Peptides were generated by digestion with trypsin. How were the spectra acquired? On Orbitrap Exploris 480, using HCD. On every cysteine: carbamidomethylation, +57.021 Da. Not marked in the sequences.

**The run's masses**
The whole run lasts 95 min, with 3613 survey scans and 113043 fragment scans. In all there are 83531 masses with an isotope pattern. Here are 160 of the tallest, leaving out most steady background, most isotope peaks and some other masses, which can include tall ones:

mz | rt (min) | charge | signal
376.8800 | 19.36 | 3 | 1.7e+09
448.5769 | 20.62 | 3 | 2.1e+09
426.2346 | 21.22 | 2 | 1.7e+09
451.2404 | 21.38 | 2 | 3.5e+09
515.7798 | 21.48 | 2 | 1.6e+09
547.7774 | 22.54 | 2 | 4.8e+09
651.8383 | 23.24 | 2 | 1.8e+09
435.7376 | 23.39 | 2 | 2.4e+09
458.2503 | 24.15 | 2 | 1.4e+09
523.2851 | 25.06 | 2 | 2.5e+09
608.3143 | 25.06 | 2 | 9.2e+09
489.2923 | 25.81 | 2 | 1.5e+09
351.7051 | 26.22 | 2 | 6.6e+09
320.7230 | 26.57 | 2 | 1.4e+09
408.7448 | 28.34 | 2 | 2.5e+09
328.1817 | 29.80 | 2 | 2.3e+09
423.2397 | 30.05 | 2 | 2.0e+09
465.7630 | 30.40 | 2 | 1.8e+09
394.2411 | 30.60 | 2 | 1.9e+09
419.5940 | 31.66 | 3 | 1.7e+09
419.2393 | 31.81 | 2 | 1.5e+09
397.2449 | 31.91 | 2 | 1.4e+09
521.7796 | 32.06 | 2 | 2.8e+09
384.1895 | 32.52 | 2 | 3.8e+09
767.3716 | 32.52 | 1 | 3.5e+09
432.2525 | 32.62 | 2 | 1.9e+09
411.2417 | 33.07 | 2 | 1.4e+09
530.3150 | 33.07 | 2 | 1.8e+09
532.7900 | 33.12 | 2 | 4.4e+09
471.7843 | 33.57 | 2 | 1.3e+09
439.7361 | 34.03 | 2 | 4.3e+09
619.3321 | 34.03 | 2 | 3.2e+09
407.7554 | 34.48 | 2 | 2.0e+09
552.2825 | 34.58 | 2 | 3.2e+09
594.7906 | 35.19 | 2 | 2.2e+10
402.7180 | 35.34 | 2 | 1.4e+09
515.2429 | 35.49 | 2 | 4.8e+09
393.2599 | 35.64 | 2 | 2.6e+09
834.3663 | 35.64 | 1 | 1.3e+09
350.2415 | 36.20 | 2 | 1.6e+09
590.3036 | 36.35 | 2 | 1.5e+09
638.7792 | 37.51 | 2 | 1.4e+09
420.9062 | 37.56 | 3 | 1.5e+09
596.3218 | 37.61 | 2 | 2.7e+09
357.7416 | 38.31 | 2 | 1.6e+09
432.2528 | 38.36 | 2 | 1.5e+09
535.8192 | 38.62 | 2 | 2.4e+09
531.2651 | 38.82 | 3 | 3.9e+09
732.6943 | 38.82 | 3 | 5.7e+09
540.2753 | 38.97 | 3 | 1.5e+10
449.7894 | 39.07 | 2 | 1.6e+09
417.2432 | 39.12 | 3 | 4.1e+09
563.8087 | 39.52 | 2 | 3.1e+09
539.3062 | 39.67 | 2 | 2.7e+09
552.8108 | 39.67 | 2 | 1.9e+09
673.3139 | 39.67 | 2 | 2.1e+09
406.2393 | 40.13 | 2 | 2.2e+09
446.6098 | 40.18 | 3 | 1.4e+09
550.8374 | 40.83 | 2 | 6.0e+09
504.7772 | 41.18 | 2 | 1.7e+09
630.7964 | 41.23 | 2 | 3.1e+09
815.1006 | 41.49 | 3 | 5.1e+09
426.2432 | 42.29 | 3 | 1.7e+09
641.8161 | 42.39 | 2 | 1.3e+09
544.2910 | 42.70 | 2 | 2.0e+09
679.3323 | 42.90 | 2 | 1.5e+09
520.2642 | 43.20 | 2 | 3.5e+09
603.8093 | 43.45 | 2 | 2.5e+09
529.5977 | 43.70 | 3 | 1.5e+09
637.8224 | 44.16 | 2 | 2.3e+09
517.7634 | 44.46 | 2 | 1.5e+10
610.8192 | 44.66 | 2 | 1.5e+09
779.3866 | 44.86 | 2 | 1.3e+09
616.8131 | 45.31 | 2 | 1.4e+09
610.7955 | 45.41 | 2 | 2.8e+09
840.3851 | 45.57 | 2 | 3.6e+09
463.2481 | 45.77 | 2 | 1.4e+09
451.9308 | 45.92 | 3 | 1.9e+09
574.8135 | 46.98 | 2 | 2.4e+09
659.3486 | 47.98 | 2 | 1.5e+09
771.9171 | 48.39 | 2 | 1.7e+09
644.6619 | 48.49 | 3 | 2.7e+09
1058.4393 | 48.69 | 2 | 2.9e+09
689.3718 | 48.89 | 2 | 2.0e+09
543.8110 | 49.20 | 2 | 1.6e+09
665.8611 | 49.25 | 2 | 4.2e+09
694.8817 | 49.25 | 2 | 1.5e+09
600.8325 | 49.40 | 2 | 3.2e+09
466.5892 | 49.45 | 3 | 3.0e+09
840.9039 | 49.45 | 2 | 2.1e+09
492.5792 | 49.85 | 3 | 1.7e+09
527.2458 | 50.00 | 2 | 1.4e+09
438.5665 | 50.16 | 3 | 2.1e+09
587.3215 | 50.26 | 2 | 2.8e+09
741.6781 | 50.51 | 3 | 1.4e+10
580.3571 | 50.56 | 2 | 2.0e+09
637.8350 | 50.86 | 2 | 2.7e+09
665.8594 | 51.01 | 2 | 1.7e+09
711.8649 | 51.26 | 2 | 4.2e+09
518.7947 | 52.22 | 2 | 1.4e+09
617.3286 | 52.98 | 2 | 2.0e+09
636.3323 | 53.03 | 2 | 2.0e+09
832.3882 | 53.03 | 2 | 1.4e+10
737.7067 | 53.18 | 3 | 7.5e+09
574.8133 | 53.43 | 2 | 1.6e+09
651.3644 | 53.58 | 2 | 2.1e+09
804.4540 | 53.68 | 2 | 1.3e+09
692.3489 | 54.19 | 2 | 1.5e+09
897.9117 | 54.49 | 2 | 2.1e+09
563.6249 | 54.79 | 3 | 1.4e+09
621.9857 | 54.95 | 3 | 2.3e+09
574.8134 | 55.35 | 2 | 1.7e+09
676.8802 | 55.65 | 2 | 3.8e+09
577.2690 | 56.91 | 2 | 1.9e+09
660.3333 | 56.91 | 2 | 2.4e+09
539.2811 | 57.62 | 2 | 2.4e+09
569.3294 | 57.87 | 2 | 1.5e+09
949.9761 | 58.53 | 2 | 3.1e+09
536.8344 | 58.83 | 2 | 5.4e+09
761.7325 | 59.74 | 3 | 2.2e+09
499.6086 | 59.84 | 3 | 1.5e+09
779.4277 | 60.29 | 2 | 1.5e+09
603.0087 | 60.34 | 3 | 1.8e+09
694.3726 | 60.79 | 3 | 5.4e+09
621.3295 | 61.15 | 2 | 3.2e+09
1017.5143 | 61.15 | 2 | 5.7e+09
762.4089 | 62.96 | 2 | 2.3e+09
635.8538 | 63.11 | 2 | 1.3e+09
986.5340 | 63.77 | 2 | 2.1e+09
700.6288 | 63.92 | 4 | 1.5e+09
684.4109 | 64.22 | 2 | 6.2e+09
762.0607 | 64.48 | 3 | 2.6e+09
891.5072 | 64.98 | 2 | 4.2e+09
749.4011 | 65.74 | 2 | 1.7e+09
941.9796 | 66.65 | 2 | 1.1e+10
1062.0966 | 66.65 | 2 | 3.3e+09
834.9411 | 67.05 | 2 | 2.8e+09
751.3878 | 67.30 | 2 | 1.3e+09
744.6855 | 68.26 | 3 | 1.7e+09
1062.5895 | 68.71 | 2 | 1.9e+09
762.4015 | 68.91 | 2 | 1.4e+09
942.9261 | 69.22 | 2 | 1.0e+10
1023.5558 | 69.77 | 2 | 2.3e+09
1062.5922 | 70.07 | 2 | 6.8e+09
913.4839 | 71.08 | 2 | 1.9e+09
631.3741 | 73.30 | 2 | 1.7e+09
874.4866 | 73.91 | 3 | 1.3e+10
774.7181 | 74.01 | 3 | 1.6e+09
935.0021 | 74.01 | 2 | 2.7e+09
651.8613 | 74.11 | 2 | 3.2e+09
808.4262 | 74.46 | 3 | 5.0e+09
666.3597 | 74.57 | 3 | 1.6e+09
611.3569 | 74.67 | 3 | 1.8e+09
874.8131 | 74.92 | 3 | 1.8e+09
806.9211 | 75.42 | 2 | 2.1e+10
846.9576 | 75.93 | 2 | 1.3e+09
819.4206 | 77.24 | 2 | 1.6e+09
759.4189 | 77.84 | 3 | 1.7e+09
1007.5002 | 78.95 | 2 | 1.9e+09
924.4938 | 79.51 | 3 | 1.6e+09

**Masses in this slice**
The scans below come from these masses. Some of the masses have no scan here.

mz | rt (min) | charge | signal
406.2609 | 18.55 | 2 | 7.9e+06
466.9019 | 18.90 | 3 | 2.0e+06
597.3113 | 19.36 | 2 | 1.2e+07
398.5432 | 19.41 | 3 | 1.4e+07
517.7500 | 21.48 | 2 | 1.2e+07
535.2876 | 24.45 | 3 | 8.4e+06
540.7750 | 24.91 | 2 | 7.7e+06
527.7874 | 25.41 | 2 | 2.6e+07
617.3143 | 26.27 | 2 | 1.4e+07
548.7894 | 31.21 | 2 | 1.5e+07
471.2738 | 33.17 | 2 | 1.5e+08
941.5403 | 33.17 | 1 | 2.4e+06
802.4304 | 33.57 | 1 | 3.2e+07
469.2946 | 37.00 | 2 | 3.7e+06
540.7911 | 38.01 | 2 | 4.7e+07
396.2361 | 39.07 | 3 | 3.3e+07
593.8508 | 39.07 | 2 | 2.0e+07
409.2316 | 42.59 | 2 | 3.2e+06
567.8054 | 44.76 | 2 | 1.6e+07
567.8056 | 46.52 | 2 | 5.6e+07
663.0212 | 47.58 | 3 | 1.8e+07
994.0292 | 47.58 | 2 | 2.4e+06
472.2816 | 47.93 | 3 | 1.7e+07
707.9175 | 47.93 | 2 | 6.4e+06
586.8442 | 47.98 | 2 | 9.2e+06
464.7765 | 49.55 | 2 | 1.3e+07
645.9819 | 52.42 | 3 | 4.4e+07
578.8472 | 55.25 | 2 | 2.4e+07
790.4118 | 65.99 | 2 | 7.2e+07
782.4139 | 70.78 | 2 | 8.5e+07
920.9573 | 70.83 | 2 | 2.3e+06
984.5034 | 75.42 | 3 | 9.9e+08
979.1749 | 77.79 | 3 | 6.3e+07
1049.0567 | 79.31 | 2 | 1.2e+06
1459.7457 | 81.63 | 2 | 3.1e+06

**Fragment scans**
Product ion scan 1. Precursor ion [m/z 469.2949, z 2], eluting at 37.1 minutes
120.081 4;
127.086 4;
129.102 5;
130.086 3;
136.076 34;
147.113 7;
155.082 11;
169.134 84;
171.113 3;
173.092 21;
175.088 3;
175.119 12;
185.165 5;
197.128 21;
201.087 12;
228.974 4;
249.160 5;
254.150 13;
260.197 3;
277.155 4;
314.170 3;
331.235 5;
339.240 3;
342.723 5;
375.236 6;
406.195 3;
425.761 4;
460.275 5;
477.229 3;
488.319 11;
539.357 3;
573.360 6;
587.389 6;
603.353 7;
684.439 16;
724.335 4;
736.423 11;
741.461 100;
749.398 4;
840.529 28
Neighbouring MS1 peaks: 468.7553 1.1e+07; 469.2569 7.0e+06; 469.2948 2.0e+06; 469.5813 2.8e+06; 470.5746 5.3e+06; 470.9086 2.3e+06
Likeliest peptide: PVGPVIVTR (confidence 0.99)
Peak annotations:
741.461	y(7)
169.134	a(2)
840.529	y(8)
197.128	b(2)
684.439	y(6)
254.150	b(3)
175.119	y(1)
488.319	y(4)
155.082	internal-GP
587.389	y(5)
375.236	y(3)
342.723	y(6)²⁺
127.086	internal-GP-CO

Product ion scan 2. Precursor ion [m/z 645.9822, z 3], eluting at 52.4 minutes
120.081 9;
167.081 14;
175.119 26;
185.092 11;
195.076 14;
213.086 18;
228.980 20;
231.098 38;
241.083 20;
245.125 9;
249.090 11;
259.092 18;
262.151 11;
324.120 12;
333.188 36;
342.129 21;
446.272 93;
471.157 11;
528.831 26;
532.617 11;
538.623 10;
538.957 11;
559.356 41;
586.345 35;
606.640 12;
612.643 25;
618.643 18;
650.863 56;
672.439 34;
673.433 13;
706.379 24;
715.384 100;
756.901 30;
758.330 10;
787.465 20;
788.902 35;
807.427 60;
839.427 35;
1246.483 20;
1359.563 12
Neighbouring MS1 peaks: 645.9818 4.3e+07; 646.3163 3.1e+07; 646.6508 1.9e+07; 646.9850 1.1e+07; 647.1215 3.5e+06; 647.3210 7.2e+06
Likeliest peptide: EETM[+15.9949]EEDRLDLILASR (confidence 0.99)
Peak annotations:
715.384	y(12)²⁺
446.272	y(4)
807.427	y(14)-CH4SO²⁺
650.863	y(11)²⁺
559.356	y(5)
231.098	a(2)
333.188	y(3)
839.427	y(14)²⁺
788.902	y(13)²⁺
586.345	y(10)²⁺
672.439	y(6)
756.901	y(13)-CH4SO²⁺
175.119	y(1)
528.831	y(9)²⁺
706.379	y(12)-H2O²⁺
342.129	b(3)-H2O
787.465	y(7)
1246.483	b(10)-H2O
241.083	b(2)-H2O
259.092	b(2)
1359.563	b(11)-H2O
262.151	y(2)
249.090	internal-TM[+15.9949]
245.125	y(2)-NH3

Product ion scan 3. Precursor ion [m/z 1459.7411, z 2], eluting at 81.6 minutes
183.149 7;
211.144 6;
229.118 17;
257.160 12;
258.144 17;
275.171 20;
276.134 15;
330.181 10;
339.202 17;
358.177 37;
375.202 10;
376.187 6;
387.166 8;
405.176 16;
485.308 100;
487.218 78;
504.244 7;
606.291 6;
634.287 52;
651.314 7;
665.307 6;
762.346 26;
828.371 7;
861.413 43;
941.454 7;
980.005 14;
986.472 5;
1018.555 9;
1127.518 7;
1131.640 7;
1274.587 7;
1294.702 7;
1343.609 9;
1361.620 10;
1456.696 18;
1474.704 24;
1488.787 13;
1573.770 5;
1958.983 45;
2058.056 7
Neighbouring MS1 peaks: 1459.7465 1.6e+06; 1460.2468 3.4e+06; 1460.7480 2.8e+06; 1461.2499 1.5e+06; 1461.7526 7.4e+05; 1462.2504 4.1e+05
Likeliest peptide: [-17.0265]-QFVEFQVVPEMIGHYLGEFSIPIQK (confidence 0.99)
Peak annotations:
485.308	y(4)
487.218	b(4)
634.287	b(5)
861.413	b(7)
358.177	b(3)
762.346	b(6)
275.171	y(2)
229.118	internal-VE
258.144	y(2)-NH3
339.202	internal-PIQ
405.176	internal-EFQ
276.134	internal-FQ
980.005	y(17)²⁺
1488.787	y(13)
257.160	y(2)-H2O
330.181	a(3)
375.202	internal-FQV
1018.555	y(9)
387.166	internal-EFQ-H2O
1294.702	y(11)
2058.056	y(18)
1131.640	y(10)
183.149	internal-IP-CO
504.244	internal-VEFQ
665.307	internal-PEMIGH
211.144	internal-IP
606.291	a(5)
376.187	internal-FVE

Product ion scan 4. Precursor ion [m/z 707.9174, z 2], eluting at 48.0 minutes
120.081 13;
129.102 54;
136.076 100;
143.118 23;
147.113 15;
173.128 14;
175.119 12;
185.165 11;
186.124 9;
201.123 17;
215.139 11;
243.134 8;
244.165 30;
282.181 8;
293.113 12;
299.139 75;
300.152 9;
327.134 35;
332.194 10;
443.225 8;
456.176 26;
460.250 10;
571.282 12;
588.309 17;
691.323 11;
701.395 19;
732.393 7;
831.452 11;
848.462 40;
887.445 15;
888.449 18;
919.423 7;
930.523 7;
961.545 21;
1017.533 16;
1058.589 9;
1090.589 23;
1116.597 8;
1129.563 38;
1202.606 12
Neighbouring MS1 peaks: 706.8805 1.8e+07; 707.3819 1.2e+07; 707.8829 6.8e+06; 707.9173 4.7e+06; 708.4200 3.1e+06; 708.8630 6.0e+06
Likeliest peptide: VK[+14.0157]FVEDVVQLPK (confidence 0.20); else VKFVED[+14.0157]VVQLPK (confidence 0.10); else VKFVE[+14.0157]DVVQLPK (confidence 0.05); else other (confidence 0.65)
Peak annotations (first sequence):
129.102	y(1)-H2O
244.165	y(2)
147.113	y(1)
120.081	Imm-F
831.452	b(7)
1058.589	b(9)
732.393	b(6)
930.523	b(8)

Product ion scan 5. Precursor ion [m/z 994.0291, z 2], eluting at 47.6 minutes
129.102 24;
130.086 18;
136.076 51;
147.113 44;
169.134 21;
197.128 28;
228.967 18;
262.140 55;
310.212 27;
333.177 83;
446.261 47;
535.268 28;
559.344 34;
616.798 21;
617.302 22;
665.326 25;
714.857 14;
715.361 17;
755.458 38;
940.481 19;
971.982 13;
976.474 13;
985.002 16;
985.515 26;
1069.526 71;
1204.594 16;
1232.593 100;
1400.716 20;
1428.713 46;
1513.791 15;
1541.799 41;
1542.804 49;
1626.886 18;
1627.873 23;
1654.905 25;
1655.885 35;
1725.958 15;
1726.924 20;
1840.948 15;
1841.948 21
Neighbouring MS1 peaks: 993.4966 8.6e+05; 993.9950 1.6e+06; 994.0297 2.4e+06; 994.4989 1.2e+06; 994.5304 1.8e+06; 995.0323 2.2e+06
Likeliest peptide: RVEEQLGQEYPILIGDK (confidence 0.90)
Peak annotations:
1232.593	b(10)
1069.526	b(9)
262.140	y(2)
136.076	Imm-Y
147.113	y(1)
535.268	b(9)²⁺
985.515	precursor-NH3²⁺
665.326	b(11)²⁺
129.102	y(1)-H2O
617.302	b(10)²⁺+i
1841.948	b(16)+i
616.798	b(10)²⁺
940.481	b(8)
130.086	y(1)-NH3
1204.594	a(10)
1840.948	b(16)

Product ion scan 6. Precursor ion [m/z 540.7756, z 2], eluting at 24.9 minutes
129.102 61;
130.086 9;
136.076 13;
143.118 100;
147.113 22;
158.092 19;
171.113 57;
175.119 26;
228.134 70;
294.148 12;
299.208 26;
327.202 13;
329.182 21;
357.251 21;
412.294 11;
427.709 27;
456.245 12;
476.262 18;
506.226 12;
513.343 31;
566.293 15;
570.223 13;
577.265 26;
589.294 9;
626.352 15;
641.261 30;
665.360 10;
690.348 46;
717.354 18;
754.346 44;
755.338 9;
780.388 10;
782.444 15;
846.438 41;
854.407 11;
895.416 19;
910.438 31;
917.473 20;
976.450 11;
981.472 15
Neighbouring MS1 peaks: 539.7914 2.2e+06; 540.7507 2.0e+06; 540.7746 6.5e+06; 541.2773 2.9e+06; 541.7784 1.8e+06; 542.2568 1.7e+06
Likeliest peptide: VAGVLAM[+15.9949]EM[+15.9949]K (confidence 0.99)
Peak annotations:
143.118	a(2)
228.134	b(3)
129.102	y(1)-H2O
171.113	b(2)
690.348	y(6)-CH4SO
754.346	y(6)
846.438	y(8)-CH4SO
910.438	y(8)
641.261	y(5)
577.265	y(5)-CH4SO
299.208	a(4)
147.113	y(1)
917.473	y(9)-CH4SO
981.472	y(9)
327.202	b(4)
570.223	y(4)
294.148	y(2)
506.226	y(4)-CH4SO
130.086	y(1)-NH3

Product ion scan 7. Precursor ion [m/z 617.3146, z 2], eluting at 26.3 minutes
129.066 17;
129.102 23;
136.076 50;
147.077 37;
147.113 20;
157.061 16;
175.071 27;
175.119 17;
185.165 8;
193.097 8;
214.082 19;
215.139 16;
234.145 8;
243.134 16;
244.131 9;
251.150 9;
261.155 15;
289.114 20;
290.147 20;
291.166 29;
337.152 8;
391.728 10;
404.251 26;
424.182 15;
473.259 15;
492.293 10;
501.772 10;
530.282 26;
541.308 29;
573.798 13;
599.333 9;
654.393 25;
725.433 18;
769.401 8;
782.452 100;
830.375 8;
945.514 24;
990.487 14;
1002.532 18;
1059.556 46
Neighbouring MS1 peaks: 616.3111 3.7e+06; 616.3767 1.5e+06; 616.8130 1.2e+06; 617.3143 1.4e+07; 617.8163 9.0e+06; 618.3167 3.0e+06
Likeliest peptide: SSGGYGALHLGSK (confidence 0.99)
Peak annotations:
782.452	y(8)
136.076	Imm-Y
1059.556	y(11)
147.077	a(2)
541.308	y(5)
291.166	y(3)
175.071	b(2)
530.282	y(11)²⁺
404.251	y(4)
654.393	y(6)
945.514	y(9)
129.102	y(1)-H2O
289.114	b(4)
147.113	y(1)
214.082	b(3)-H2O
725.433	y(7)
1002.532	y(10)
129.066	internal-GA
157.061	b(2)-H2O
473.259	y(9)²⁺
573.798	y(12)²⁺
501.772	y(10)²⁺
391.728	y(8)²⁺
251.150	internal-LH
830.375	b(9)
234.145	y(2)

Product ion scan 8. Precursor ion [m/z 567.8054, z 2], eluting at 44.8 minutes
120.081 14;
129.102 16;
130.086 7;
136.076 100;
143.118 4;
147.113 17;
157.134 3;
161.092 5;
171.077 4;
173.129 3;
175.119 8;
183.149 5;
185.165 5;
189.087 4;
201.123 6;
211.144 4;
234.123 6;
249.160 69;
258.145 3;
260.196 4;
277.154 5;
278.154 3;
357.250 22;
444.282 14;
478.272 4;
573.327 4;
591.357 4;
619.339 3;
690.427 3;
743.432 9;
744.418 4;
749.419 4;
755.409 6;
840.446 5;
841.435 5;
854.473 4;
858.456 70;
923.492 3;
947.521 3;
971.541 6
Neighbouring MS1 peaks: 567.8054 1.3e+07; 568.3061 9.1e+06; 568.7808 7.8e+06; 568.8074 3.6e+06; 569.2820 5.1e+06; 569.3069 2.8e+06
Likeliest peptide: YIDGLESPLK (confidence 0.99)
Peak annotations:
136.076	Imm-Y
858.456	y(8)
249.160	a(2)
357.250	y(3)
147.113	y(1)
129.102	y(1)-H2O
444.282	y(4)
743.432	y(7)
130.086	y(1)-NH3
971.541	y(9)
841.435	y(8)-NH3
277.154	b(2)
183.149	internal-PL-CO
840.446	y(8)-H2O
211.144	internal-PL
573.327	y(5)
260.196	y(2)

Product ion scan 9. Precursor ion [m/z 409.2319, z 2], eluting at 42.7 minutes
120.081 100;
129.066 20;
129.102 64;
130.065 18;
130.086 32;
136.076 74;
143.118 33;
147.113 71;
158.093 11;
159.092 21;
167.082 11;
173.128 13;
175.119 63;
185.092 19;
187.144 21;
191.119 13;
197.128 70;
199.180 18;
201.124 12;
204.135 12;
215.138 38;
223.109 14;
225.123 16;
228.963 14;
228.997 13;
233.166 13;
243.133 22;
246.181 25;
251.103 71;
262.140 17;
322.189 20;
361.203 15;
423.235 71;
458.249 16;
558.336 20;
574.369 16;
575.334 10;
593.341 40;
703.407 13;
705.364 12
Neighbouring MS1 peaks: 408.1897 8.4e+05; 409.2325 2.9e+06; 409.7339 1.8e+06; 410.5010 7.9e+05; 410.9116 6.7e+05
Likeliest peptide: unassigned

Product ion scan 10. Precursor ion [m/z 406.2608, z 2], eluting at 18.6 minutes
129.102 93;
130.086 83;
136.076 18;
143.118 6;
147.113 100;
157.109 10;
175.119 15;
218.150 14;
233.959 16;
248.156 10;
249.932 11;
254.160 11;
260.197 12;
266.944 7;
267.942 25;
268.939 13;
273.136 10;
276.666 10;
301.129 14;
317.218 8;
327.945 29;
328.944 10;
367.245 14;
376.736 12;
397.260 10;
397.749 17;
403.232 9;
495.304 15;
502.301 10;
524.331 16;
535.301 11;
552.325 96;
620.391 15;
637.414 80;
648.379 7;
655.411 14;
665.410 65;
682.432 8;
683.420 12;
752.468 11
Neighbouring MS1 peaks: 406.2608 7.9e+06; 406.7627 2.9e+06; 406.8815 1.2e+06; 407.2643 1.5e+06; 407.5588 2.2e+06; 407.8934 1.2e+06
Likeliest peptide: RPLQGLK (confidence 0.99)
Peak annotations:
147.113	y(1)
552.325	b(5)
129.102	y(1)-H2O
130.086	y(1)-NH3
637.414	a(6)
665.410	b(6)
397.749	precursor-NH3²⁺
524.331	a(5)
495.304	b(4)
367.245	b(3)
655.411	y(6)
260.197	y(2)
535.301	b(5)-NH3
254.160	b(2)
276.666	b(5)²⁺
397.260	precursor-H2O²⁺
248.156	b(4)²⁺
317.218	y(3)
648.379	b(6)-NH3

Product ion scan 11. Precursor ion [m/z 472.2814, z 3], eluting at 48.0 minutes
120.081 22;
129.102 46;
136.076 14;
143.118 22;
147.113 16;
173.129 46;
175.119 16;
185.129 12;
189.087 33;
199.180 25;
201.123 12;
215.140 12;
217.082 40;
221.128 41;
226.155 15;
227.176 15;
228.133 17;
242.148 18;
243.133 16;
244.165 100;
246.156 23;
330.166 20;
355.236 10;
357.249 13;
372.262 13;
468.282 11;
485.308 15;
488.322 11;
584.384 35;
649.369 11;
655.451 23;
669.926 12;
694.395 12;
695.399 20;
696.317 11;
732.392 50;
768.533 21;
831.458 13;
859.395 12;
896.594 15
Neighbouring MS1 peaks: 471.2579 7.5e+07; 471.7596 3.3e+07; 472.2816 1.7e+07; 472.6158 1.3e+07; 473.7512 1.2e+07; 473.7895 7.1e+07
Likeliest peptide: VK[+14.0157]FVEDVVQLPK (confidence 0.80); else other (confidence 0.20)
Peak annotations:
244.165	y(2)
732.392	b(6)
129.102	y(1)-H2O
120.081	Imm-F
147.113	y(1)
226.155	y(2)-H2O
485.308	y(4)
357.249	y(3)
831.458	b(7)
488.322	b(4)
468.282	y(4)-NH3

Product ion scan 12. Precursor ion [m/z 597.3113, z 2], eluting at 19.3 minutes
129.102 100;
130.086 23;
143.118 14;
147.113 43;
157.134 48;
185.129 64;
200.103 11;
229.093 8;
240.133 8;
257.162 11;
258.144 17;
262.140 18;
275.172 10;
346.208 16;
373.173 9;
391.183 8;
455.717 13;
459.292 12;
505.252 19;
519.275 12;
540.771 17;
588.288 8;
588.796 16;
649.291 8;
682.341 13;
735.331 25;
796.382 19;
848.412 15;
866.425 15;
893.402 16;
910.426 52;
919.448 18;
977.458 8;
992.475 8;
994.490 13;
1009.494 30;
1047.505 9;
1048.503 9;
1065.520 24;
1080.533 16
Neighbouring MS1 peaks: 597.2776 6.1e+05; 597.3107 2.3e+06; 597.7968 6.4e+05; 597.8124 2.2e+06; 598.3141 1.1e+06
Likeliest peptide: LAVNNYKEDK (confidence 0.99)
Peak annotations:
129.102	y(1)-H2O
185.129	b(2)
910.426	y(7)
157.134	a(2)
147.113	y(1)
1009.494	y(8)
130.086	y(1)-NH3
796.382	y(6)
505.252	y(8)²⁺
262.140	y(2)
540.771	y(9)²⁺
258.144	internal-KE
588.796	precursor-NH3²⁺
893.402	y(7)-NH3
1080.533	y(9)
455.717	y(7)²⁺
682.341	y(5)
519.275	y(4)
373.173	y(3)-H2O
1048.503	b(9)+i
1047.505	b(9)
229.093	internal-NN
240.133	internal-KE-H2O
391.183	y(3)
992.475	y(8)-NH3

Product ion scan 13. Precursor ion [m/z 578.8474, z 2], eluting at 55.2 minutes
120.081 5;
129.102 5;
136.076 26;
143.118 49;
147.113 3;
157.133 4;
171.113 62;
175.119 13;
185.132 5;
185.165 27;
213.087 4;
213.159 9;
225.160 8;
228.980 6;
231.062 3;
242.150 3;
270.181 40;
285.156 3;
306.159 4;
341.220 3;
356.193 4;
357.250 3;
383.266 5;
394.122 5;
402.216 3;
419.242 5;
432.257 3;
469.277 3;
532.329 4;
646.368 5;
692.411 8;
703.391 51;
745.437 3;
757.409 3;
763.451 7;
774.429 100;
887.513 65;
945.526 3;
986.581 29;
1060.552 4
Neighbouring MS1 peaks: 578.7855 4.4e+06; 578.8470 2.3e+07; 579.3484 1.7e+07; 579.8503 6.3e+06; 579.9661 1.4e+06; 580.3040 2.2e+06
Likeliest peptide: AVVIAGNILMR (confidence 0.99)
Peak annotations:
774.429	y(7)
887.513	y(8)
171.113	b(2)
703.391	y(6)
143.118	a(2)
270.181	b(3)
986.581	y(9)
185.165	internal-VI-CO
175.119	y(1)
213.159	internal-VI
383.266	b(4)
419.242	y(3)
646.368	y(5)
306.159	y(2)
356.193	internal-IAGN
532.329	y(4)
341.220	internal-NIL
242.150	internal-IAG
757.409	y(7)-NH3
402.216	y(3)-NH3
285.156	internal-GNI

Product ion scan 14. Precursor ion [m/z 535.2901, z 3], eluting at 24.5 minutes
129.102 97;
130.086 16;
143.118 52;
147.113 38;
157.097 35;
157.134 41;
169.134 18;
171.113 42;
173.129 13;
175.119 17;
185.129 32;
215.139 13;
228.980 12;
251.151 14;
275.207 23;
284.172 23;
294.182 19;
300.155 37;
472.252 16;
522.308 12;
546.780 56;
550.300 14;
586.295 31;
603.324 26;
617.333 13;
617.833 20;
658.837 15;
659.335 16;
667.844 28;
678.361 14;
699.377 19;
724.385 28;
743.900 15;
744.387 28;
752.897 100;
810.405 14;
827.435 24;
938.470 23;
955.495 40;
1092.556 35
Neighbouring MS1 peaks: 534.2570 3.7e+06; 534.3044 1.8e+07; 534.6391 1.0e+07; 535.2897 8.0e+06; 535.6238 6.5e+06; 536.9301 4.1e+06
Likeliest peptide: VGLEIHQQINTSHK (confidence 0.99)
Peak annotations:
752.897	y(13)²⁺
129.102	a(2)
546.780	y(9)²⁺
143.118	internal-GL-CO
171.113	internal-GL
955.495	y(8)
147.113	y(1)
300.155	internal-GLE
157.097	b(2)
1092.556	y(9)
586.295	y(5)
667.844	y(11)²⁺
724.385	y(12)²⁺
744.387	y(13)-NH3²⁺
603.324	y(10)²⁺
827.435	y(7)
938.470	y(8)-NH3
284.172	y(2)
699.377	y(6)
659.335	y(11)-NH3²⁺
130.086	y(1)-NH3
472.252	y(4)
658.837	y(11)-H2O²⁺
810.405	y(7)-NH3
251.151	internal-IH
617.333	b(11)²⁺

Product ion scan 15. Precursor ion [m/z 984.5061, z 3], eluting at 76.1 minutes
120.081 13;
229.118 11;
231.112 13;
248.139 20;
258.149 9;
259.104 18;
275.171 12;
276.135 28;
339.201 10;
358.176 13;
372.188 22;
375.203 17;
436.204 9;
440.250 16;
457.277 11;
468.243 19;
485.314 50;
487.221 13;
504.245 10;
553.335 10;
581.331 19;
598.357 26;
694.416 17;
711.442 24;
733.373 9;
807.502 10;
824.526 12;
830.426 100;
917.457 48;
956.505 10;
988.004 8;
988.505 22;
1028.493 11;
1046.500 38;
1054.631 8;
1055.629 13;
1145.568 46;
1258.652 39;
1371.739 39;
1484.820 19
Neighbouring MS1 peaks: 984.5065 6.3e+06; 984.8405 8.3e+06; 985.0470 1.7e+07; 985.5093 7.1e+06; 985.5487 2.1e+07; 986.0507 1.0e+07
Likeliest peptide: QFVEFQVVPEM[+15.9949]IGHYLGEFSIPIQK (confidence 0.90)
Peak annotations:
485.314	y(4)
276.135	b(2)
248.139	a(2)
375.203	b(3)
358.176	b(3)-NH3
487.221	b(4)-NH3
120.081	Imm-F
275.171	y(2)
504.245	b(4)
339.201	internal-PIQ
988.004	y(17)²⁺
Probable co-eluting peptide: SGNLLILLVESPPSIDSSK [z=2] - b(3) 259.104, b(4) 372.188, y(4) 436.204, b(6) 598.357, b(7) 711.442, y(7) 733.373, b(8) 824.526, y(8) 830.426, y(9) 917.457, y(10) 1046.500, y(11) 1145.568, y(12) 1258.652, y(13) 1371.739, y(14) 1484.820

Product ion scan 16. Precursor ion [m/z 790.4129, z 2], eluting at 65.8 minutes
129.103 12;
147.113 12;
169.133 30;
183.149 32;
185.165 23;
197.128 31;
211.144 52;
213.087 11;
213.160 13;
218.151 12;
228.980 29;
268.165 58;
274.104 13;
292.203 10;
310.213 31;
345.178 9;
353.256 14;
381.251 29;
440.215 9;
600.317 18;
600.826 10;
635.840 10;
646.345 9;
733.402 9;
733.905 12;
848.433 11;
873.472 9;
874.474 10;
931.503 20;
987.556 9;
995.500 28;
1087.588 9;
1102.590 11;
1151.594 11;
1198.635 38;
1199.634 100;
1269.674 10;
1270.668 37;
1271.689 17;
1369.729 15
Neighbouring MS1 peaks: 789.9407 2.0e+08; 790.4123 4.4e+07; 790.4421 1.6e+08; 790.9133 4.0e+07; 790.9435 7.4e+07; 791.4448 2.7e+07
Likeliest peptide: VLSEGVFDAVIM[+15.9949]GAR (confidence 0.90)
Peak annotations:
1270.668	b(13)-CH4SO
995.500	y(9)
185.165	a(2)
931.503	y(9)-CH4SO
213.160	b(2)
848.433	y(8)
1151.594	y(11)
1087.588	y(11)-CH4SO
733.402	y(7)

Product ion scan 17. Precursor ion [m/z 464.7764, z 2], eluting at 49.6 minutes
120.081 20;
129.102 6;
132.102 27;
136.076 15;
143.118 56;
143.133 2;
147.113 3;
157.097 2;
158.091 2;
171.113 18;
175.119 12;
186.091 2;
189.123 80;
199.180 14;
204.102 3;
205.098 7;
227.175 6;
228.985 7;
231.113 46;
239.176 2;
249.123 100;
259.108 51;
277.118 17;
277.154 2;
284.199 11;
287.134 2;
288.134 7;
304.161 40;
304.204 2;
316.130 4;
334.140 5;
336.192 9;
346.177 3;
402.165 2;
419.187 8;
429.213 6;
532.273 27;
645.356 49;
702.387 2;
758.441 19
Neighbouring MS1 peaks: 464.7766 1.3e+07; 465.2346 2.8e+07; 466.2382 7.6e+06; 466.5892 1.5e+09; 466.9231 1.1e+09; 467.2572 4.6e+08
Likeliest peptide: GLILLDER (confidence 0.99)
Peak annotations:
143.118	a(2)
645.356	y(5)
304.161	y(2)
532.273	y(4)
758.441	y(6)
171.113	b(2)
175.119	y(1)
284.199	b(3)
419.187	y(3)
402.165	y(3)-NH3
287.134	y(2)-NH3
158.091	y(1)-NH3

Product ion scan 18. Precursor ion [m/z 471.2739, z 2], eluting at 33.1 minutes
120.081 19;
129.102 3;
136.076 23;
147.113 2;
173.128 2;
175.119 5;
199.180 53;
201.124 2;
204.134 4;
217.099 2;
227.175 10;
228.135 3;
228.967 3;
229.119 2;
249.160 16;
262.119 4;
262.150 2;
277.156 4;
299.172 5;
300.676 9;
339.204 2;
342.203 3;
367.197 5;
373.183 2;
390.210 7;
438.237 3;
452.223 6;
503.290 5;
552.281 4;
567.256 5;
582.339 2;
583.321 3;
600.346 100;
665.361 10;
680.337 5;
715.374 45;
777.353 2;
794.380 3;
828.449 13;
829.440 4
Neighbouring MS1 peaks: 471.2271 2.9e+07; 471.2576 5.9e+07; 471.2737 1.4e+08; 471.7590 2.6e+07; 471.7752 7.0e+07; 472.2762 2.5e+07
Likeliest peptide: IIDPIQSR (confidence 0.99)
Peak annotations:
600.346	y(5)
199.180	a(2)
715.374	y(6)
828.449	y(7)
227.175	b(2)
300.676	y(5)²⁺
390.210	y(3)
175.119	y(1)
503.290	y(4)
342.203	b(3)
583.321	y(5)-NH3
373.183	y(3)-NH3
229.119	internal-ID
582.339	y(5)-H2O
201.124	internal-ID-CO
262.150	y(2)
339.204	internal-PIQ

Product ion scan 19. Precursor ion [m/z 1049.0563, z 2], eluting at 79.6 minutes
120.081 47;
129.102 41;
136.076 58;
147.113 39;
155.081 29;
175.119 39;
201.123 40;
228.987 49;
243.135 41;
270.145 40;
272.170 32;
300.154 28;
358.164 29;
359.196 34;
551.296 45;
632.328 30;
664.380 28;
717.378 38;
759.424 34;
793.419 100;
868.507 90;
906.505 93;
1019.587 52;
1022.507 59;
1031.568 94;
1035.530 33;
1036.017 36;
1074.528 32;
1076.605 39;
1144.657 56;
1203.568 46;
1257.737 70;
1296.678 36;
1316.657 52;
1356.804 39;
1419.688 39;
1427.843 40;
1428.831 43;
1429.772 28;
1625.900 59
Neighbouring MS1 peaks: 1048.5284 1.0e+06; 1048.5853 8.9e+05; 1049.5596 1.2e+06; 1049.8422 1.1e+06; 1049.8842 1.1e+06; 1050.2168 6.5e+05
Likeliest peptide: EFETYAVLLYPISWIPR (confidence 0.99)
Peak annotations:
1031.568	y(8)
868.507	y(7)
1257.737	y(10)
136.076	Imm-Y
1144.657	y(9)
120.081	Imm-F
1427.843	y(12)
1356.804	y(11)
175.119	y(1)
272.170	y(2)

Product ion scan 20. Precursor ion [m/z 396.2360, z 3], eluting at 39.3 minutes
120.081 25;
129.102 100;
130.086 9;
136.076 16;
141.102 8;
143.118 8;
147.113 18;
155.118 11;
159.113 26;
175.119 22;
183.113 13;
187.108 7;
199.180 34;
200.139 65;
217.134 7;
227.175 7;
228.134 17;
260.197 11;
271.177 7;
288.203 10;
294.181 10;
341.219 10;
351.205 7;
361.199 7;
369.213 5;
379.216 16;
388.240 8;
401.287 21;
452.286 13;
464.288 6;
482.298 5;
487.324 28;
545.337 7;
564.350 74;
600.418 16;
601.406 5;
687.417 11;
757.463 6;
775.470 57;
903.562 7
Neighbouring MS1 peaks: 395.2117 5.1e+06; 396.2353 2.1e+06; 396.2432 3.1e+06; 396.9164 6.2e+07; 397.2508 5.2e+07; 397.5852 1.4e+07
Likeliest peptide: unassigned

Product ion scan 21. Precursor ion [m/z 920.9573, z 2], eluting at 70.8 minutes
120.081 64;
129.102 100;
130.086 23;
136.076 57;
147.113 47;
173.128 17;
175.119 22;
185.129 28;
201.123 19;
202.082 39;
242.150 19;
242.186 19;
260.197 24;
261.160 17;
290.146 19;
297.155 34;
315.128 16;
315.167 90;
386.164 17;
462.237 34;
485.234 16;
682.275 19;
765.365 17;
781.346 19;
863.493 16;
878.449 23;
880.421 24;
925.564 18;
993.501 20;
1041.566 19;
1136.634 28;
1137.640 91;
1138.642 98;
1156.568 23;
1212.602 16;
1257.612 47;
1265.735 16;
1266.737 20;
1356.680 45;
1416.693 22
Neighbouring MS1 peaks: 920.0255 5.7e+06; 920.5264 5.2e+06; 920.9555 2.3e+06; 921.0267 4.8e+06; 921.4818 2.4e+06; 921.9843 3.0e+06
Likeliest peptide: AGADAVVTYLVVGYGDDR (confidence 0.99)
Peak annotations:
136.076	Imm-Y
1257.612	y(11)
1356.680	y(12)
880.421	y(8)
1156.568	y(10)
175.119	y(1)
993.501	y(9)
781.346	y(7)
290.146	y(2)
682.275	y(6)
386.164	b(5)
315.128	b(4)
485.234	b(6)

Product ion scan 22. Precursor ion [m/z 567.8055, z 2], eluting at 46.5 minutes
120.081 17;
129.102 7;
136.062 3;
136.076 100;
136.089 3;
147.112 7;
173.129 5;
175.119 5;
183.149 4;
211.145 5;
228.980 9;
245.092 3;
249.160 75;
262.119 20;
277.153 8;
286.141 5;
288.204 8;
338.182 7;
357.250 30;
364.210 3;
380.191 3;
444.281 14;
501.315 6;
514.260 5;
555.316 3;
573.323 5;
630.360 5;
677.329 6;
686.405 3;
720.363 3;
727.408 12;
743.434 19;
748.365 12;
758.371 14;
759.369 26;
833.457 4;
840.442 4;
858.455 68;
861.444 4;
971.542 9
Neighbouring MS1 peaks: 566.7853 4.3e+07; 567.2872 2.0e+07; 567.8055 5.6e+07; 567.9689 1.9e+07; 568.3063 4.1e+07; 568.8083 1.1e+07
The same precursor as scan 8, but 2 min later. Shared peaks include scan 8's b(2), y(1), y(3), y(4), y(5), y(7), y(8) and y(9).
Likeliest peptide: YIDGLESPLK (confidence 0.99)
Peak annotations:
136.076	Imm-Y
249.160	a(2)
858.455	y(8)
357.250	y(3)
743.434	y(7)
444.281	y(4)
971.542	y(9)
277.153	b(2)
147.112	y(1)
129.102	y(1)-H2O
573.323	y(5)
211.145	internal-PL
286.141	internal-IDG
840.442	y(8)-H2O
183.149	internal-PL-CO
686.405	y(6)
555.316	y(5)-H2O

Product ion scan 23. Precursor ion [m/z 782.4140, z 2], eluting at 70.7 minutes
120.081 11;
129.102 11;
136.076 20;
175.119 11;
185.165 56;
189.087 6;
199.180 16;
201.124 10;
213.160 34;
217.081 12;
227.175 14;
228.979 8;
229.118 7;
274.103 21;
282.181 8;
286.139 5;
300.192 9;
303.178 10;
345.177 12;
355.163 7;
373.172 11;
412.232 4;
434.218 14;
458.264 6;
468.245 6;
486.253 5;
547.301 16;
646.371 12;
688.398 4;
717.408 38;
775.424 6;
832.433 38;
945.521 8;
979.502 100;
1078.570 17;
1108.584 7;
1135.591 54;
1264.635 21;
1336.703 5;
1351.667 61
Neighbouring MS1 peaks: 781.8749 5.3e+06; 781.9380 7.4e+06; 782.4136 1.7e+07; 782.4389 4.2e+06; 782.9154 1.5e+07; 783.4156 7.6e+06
Against scan 16, this peptide measures about 16.00 Da lighter. Shared peaks include scan 16's b(2). Shifted by that mass: that scan's y(7) to 717.408, y(8) to 832.433, y(9) to 979.502, y(11) to 1135.591.
Likeliest peptide: VLSEGVFDAVIMGAR (confidence 0.99)
Peak annotations:
979.502	y(9)
1351.667	y(13)
185.165	a(2)
1135.591	y(11)
717.408	y(7)
832.433	y(8)
213.160	b(2)
274.103	internal-SEG
1264.635	y(12)
1078.570	y(10)
547.301	y(5)
434.218	y(4)
217.081	internal-SE
646.371	y(6)
120.081	Imm-F
373.172	internal-SEGV
175.119	y(1)
303.178	y(3)
201.124	internal-LS
300.192	b(3)
282.181	b(3)-H2O
468.245	b(5)-H2O
189.087	internal-SE-CO
458.264	a(5)
486.253	b(5)
286.139	internal-EGV

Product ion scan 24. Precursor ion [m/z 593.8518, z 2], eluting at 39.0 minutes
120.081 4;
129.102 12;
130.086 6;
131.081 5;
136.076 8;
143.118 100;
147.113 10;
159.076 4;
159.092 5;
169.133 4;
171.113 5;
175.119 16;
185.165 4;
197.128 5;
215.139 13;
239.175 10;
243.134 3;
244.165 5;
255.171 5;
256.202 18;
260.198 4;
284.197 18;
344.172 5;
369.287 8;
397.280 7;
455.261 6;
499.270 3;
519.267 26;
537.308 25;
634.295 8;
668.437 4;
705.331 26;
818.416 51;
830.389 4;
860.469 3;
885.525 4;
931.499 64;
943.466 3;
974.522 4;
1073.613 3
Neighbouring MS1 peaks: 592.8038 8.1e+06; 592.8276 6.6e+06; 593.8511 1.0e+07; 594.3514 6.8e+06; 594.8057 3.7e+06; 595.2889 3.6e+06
Likeliest peptide: LK[+14.0157]ILADSAWR (confidence 0.90)
Peak annotations:
931.499	y(8)
818.416	y(7)
519.267	y(4)
705.331	y(6)
537.308	y(9)²⁺
256.202	b(2)
175.119	y(1)
239.175	b(2)-NH3
634.295	y(5)
369.287	b(3)
159.092	Imm-W
131.081	internal-SA-CO
344.172	y(2)-NH3
668.437	b(6)
159.076	internal-SA
1073.613	y(9)

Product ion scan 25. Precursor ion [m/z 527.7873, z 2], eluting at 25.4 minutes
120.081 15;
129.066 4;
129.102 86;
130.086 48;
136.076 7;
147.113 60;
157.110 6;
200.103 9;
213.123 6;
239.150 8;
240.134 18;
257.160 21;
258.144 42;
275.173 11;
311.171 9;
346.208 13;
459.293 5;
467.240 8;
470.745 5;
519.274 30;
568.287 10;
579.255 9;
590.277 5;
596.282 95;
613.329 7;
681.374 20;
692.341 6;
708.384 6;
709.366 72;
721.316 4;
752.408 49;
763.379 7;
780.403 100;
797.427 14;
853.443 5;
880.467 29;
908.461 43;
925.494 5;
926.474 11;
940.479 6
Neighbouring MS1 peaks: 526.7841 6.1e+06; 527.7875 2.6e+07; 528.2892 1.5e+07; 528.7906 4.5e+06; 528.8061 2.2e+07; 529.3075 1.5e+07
Likeliest peptide: RYFEIAQK (confidence 0.99)
Peak annotations:
780.403	b(6)
596.282	b(4)
129.102	y(1)-H2O
709.366	b(5)
147.113	y(1)
752.408	a(6)
130.086	y(1)-NH3
908.461	b(7)
258.144	y(2)-NH3
519.274	precursor-NH3²⁺
880.467	a(7)
257.160	y(2)-H2O
681.374	a(5)
120.081	Imm-F
346.208	y(3)
275.173	y(2)
568.287	a(4)
579.255	b(4)-NH3
200.103	internal-AQ
467.240	b(3)
136.076	Imm-Y
763.379	b(6)-NH3
692.341	b(5)-NH3
459.293	y(4)

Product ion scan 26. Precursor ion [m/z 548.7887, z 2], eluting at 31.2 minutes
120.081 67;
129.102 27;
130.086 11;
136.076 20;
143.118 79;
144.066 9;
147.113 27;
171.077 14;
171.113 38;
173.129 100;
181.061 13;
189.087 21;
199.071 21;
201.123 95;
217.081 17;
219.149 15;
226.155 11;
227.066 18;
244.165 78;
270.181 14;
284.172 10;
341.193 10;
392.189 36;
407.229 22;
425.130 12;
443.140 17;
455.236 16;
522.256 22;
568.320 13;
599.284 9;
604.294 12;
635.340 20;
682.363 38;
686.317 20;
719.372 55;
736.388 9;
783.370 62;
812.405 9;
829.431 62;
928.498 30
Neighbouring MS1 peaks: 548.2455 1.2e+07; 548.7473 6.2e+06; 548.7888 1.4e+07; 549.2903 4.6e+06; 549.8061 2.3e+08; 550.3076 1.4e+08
Likeliest peptide: TVIPSYAM[+15.9949]AK (confidence 0.99)
Peak annotations:
173.129	a(2)
201.123	b(2)
783.370	y(7)
719.372	y(7)-CH4SO
392.189	y(7)²⁺
147.113	y(1)
129.102	y(1)-H2O
686.317	y(6)
136.076	Imm-Y
130.086	y(1)-NH3
599.284	y(5)

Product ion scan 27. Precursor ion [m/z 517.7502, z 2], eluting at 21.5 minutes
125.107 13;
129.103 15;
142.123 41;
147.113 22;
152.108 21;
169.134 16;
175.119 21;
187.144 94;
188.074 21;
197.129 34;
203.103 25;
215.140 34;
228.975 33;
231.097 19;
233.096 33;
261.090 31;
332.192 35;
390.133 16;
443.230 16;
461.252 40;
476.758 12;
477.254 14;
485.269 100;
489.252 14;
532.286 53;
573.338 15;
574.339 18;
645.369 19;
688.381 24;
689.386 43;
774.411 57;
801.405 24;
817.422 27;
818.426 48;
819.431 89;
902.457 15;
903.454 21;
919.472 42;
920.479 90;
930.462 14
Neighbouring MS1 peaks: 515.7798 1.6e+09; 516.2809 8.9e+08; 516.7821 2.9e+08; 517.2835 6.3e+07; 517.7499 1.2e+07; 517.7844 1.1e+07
Likeliest peptide: MEEIAGQTR (confidence 0.98)
Peak annotations:
774.411	y(7)
532.286	y(5)
461.252	y(4)
233.096	a(2)
261.090	b(2)
175.119	y(1)
903.454	y(8)
645.369	y(6)
390.133	b(3)

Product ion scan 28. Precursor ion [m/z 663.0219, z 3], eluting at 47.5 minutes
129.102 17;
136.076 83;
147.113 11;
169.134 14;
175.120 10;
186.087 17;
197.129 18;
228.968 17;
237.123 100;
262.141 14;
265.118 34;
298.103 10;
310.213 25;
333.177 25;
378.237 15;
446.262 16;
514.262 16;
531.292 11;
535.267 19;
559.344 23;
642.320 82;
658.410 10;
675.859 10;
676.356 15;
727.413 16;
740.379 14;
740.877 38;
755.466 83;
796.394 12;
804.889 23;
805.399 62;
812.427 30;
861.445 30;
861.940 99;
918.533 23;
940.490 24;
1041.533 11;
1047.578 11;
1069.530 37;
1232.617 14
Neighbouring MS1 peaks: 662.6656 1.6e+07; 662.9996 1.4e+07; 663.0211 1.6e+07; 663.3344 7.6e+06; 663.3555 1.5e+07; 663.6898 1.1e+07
Same neutral mass as scan 5, at another charge and at about the same time. The peaks in common include scan 5's b(8), b(9), b(9)²⁺, y(1) and y(2).
Likeliest peptide: RVEEQLGQEYPILIGDK (confidence 0.99)
Peak annotations:
755.466	y(7)
136.076	Imm-Y
642.320	b(5)
1069.530	b(9)
812.427	b(7)
940.490	b(8)
918.533	y(8)
535.267	b(9)²⁺
186.087	internal-GQ
129.102	y(1)-H2O
514.262	b(4)
378.237	y(7)²⁺
262.141	y(2)
147.113	y(1)
1047.578	y(9)
1041.533	a(9)
658.410	y(6)

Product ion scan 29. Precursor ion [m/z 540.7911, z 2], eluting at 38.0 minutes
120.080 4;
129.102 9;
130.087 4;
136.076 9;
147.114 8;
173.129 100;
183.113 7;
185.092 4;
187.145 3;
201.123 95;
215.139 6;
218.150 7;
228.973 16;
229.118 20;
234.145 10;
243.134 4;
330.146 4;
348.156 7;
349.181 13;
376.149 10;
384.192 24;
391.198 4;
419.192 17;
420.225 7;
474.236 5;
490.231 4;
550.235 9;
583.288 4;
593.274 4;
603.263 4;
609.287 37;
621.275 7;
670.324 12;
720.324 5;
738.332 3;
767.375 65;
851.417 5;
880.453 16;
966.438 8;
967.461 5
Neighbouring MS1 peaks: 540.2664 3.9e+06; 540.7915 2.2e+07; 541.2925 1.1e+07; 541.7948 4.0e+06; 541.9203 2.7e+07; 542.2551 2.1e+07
Compared with scan 26, the neutral mass is about 16.00 Da lighter. Shared peaks include scan 26's b(2) and y(1). Shifted by that mass, divided by the ion's charge: scan 26's y(5) to 583.288, y(6) to 670.324, y(7) to 767.375, y(7)²⁺ to 384.192.
Likeliest peptide: TVIPSYAMAK (confidence 0.99)
Peak annotations:
173.129	a(2)
201.123	b(2)
767.375	y(7)
384.192	y(7)²⁺
419.192	internal-PSYA
880.453	y(8)
670.324	y(6)
136.076	Imm-Y
550.235	internal-PSYAM
129.102	y(1)-H2O
147.114	y(1)
218.150	y(2)
420.225	y(4)
348.156	internal-PSY
183.113	b(2)-H2O
130.087	y(1)-NH3
185.092	internal-PS
583.288	y(5)
330.146	internal-PSY-H2O

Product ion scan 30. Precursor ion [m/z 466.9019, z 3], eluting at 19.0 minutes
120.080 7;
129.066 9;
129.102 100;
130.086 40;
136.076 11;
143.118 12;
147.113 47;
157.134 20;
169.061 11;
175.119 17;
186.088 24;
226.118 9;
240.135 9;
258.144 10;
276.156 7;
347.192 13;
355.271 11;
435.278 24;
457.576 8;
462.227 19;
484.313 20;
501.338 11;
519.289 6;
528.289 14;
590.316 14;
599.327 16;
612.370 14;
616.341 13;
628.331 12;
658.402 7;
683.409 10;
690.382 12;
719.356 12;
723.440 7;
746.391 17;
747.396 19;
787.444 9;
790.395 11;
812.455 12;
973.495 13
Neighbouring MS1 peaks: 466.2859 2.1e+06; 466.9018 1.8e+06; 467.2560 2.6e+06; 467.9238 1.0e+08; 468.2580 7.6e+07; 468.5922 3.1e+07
Likeliest peptide: K[+14.0157]LNEEMKDYSK (confidence 0.25); else KLNE[+14.0157]EMKDYSK (confidence 0.05); else KLNEE[+14.0157]MKDYSK (confidence 0.05); else other (confidence 0.65)
Peak annotations (first sequence):
129.102	y(1)-H2O
147.113	y(1)
130.086	y(1)-NH3
628.331	b(5)
136.076	Imm-Y

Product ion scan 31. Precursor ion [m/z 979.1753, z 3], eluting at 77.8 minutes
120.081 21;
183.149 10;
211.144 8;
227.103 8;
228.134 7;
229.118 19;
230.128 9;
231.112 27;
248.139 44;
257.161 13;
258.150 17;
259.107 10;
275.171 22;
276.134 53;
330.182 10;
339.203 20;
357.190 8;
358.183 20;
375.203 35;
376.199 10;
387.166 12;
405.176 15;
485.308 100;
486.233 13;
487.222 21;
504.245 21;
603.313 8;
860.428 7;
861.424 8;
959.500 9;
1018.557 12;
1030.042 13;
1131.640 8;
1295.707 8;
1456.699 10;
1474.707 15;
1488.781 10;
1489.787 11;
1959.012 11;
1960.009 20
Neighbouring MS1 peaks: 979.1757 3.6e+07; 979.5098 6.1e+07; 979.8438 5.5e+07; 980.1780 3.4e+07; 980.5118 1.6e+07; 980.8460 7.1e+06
Relative to scan 15, the neutral mass is about 15.99 Da lighter. Shared peaks include scan 15's b(2), b(3), b(4), y(2) and y(4).
Likeliest peptide: QFVEFQVVPEMIGHYLGEFSIPIQK (confidence 0.90)
Peak annotations:
485.308	y(4)
276.134	b(2)
248.139	a(2)
375.203	b(3)
275.171	y(2)
120.081	Imm-F
504.245	b(4)
487.222	b(4)-NH3
1960.009	y(17)+i
339.203	internal-PIQ
229.118	internal-VE
405.176	internal-EFQ
257.161	y(2)-H2O
486.233	b(4)-H2O
387.166	internal-EFQ-H2O
1018.557	y(9)
1489.787	y(13)+i
1959.012	y(17)
183.149	internal-IP-CO
1488.781	y(13)
259.107	b(2)-NH3
1131.640	y(10)
357.190	b(3)-H2O
211.144	internal-IP
227.103	internal-PE
228.134	internal-QV
860.428	b(7)-H2O

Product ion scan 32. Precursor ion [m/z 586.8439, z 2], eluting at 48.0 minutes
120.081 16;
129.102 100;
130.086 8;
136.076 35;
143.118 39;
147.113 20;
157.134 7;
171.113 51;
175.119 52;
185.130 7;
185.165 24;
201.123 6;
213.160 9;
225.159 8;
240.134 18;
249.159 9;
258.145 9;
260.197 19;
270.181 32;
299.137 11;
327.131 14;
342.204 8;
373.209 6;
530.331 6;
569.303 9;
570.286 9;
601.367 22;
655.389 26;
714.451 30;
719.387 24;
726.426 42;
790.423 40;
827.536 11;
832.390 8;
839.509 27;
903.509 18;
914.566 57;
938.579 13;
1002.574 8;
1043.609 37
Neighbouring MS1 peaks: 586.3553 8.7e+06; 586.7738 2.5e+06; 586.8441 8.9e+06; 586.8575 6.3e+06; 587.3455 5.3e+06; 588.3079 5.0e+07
Compared with scan 13, the neutral mass is about 15.99 Da heavier. The peaks in common include that scan's b(2), b(3) and y(1). Moved by the same mass: that scan's y(6) to 719.387, y(7) to 790.423, y(8) to 903.509, y(9) to 1002.574.
Likeliest peptide: AVVIAGNILM[+15.9949]R (confidence 0.99)
Peak annotations:
175.119	y(1)
171.113	b(2)
726.426	y(7)-CH4SO
790.423	y(7)
143.118	a(2)
270.181	b(3)
839.509	y(8)-CH4SO
655.389	y(6)-CH4SO
719.387	y(6)
903.509	y(8)
938.579	y(9)-CH4SO
1002.574	y(9)
Probable co-eluting peptide: KESIIALLER [z=2] - b(2) 258.145, y(4) 530.331, y(5) 601.367, y(6) 714.451, y(7) 827.536, y(8) 914.566, y(9) 1043.609

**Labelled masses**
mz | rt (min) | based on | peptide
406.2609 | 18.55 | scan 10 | RPLQGLK
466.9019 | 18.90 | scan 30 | K[+14.0157]LNEEMKDYSK (only a guess)
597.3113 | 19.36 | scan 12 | LAVNNYKEDK
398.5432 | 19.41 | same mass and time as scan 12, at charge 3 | LAVNNYKEDK
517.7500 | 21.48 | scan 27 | MEEIAGQTR
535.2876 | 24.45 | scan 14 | VGLEIHQQINTSHK
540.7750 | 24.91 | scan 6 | VAGVLAM[+15.9949]EM[+15.9949]K
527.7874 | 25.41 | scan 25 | RYFEIAQK
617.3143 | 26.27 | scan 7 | SSGGYGALHLGSK
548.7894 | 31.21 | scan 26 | TVIPSYAM[+15.9949]AK
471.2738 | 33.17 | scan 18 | IIDPIQSR
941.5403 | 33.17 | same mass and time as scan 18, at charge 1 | IIDPIQSR
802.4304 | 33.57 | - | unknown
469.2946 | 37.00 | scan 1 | PVGPVIVTR
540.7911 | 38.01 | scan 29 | TVIPSYAMAK
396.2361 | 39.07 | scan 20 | unknown
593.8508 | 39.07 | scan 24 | LK[+14.0157]ILADSAWR
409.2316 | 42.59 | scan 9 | unknown
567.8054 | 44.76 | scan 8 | YIDGLESPLK
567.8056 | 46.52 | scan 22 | YIDGLESPLK
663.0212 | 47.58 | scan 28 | RVEEQLGQEYPILIGDK
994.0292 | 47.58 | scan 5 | RVEEQLGQEYPILIGDK
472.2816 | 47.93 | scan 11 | VK[+14.0157]FVEDVVQLPK (uncertain)
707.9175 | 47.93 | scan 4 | VK[+14.0157]FVEDVVQLPK (only a guess)
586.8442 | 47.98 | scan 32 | AVVIAGNILM[+15.9949]R
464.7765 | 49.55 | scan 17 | GLILLDER
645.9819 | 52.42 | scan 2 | EETM[+15.9949]EEDRLDLILASR
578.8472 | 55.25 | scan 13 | AVVIAGNILMR
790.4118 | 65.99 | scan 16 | VLSEGVFDAVIM[+15.9949]GAR
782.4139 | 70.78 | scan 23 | VLSEGVFDAVIMGAR
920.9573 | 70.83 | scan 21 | AGADAVVTYLVVGYGDDR
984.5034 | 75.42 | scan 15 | QFVEFQVVPEM[+15.9949]IGHYLGEFSIPIQK
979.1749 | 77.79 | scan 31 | QFVEFQVVPEMIGHYLGEFSIPIQK
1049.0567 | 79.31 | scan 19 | EFETYAVLLYPISWIPR
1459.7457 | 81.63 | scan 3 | [-17.0265]-QFVEFQVVPEMIGHYLGEFSIPIQK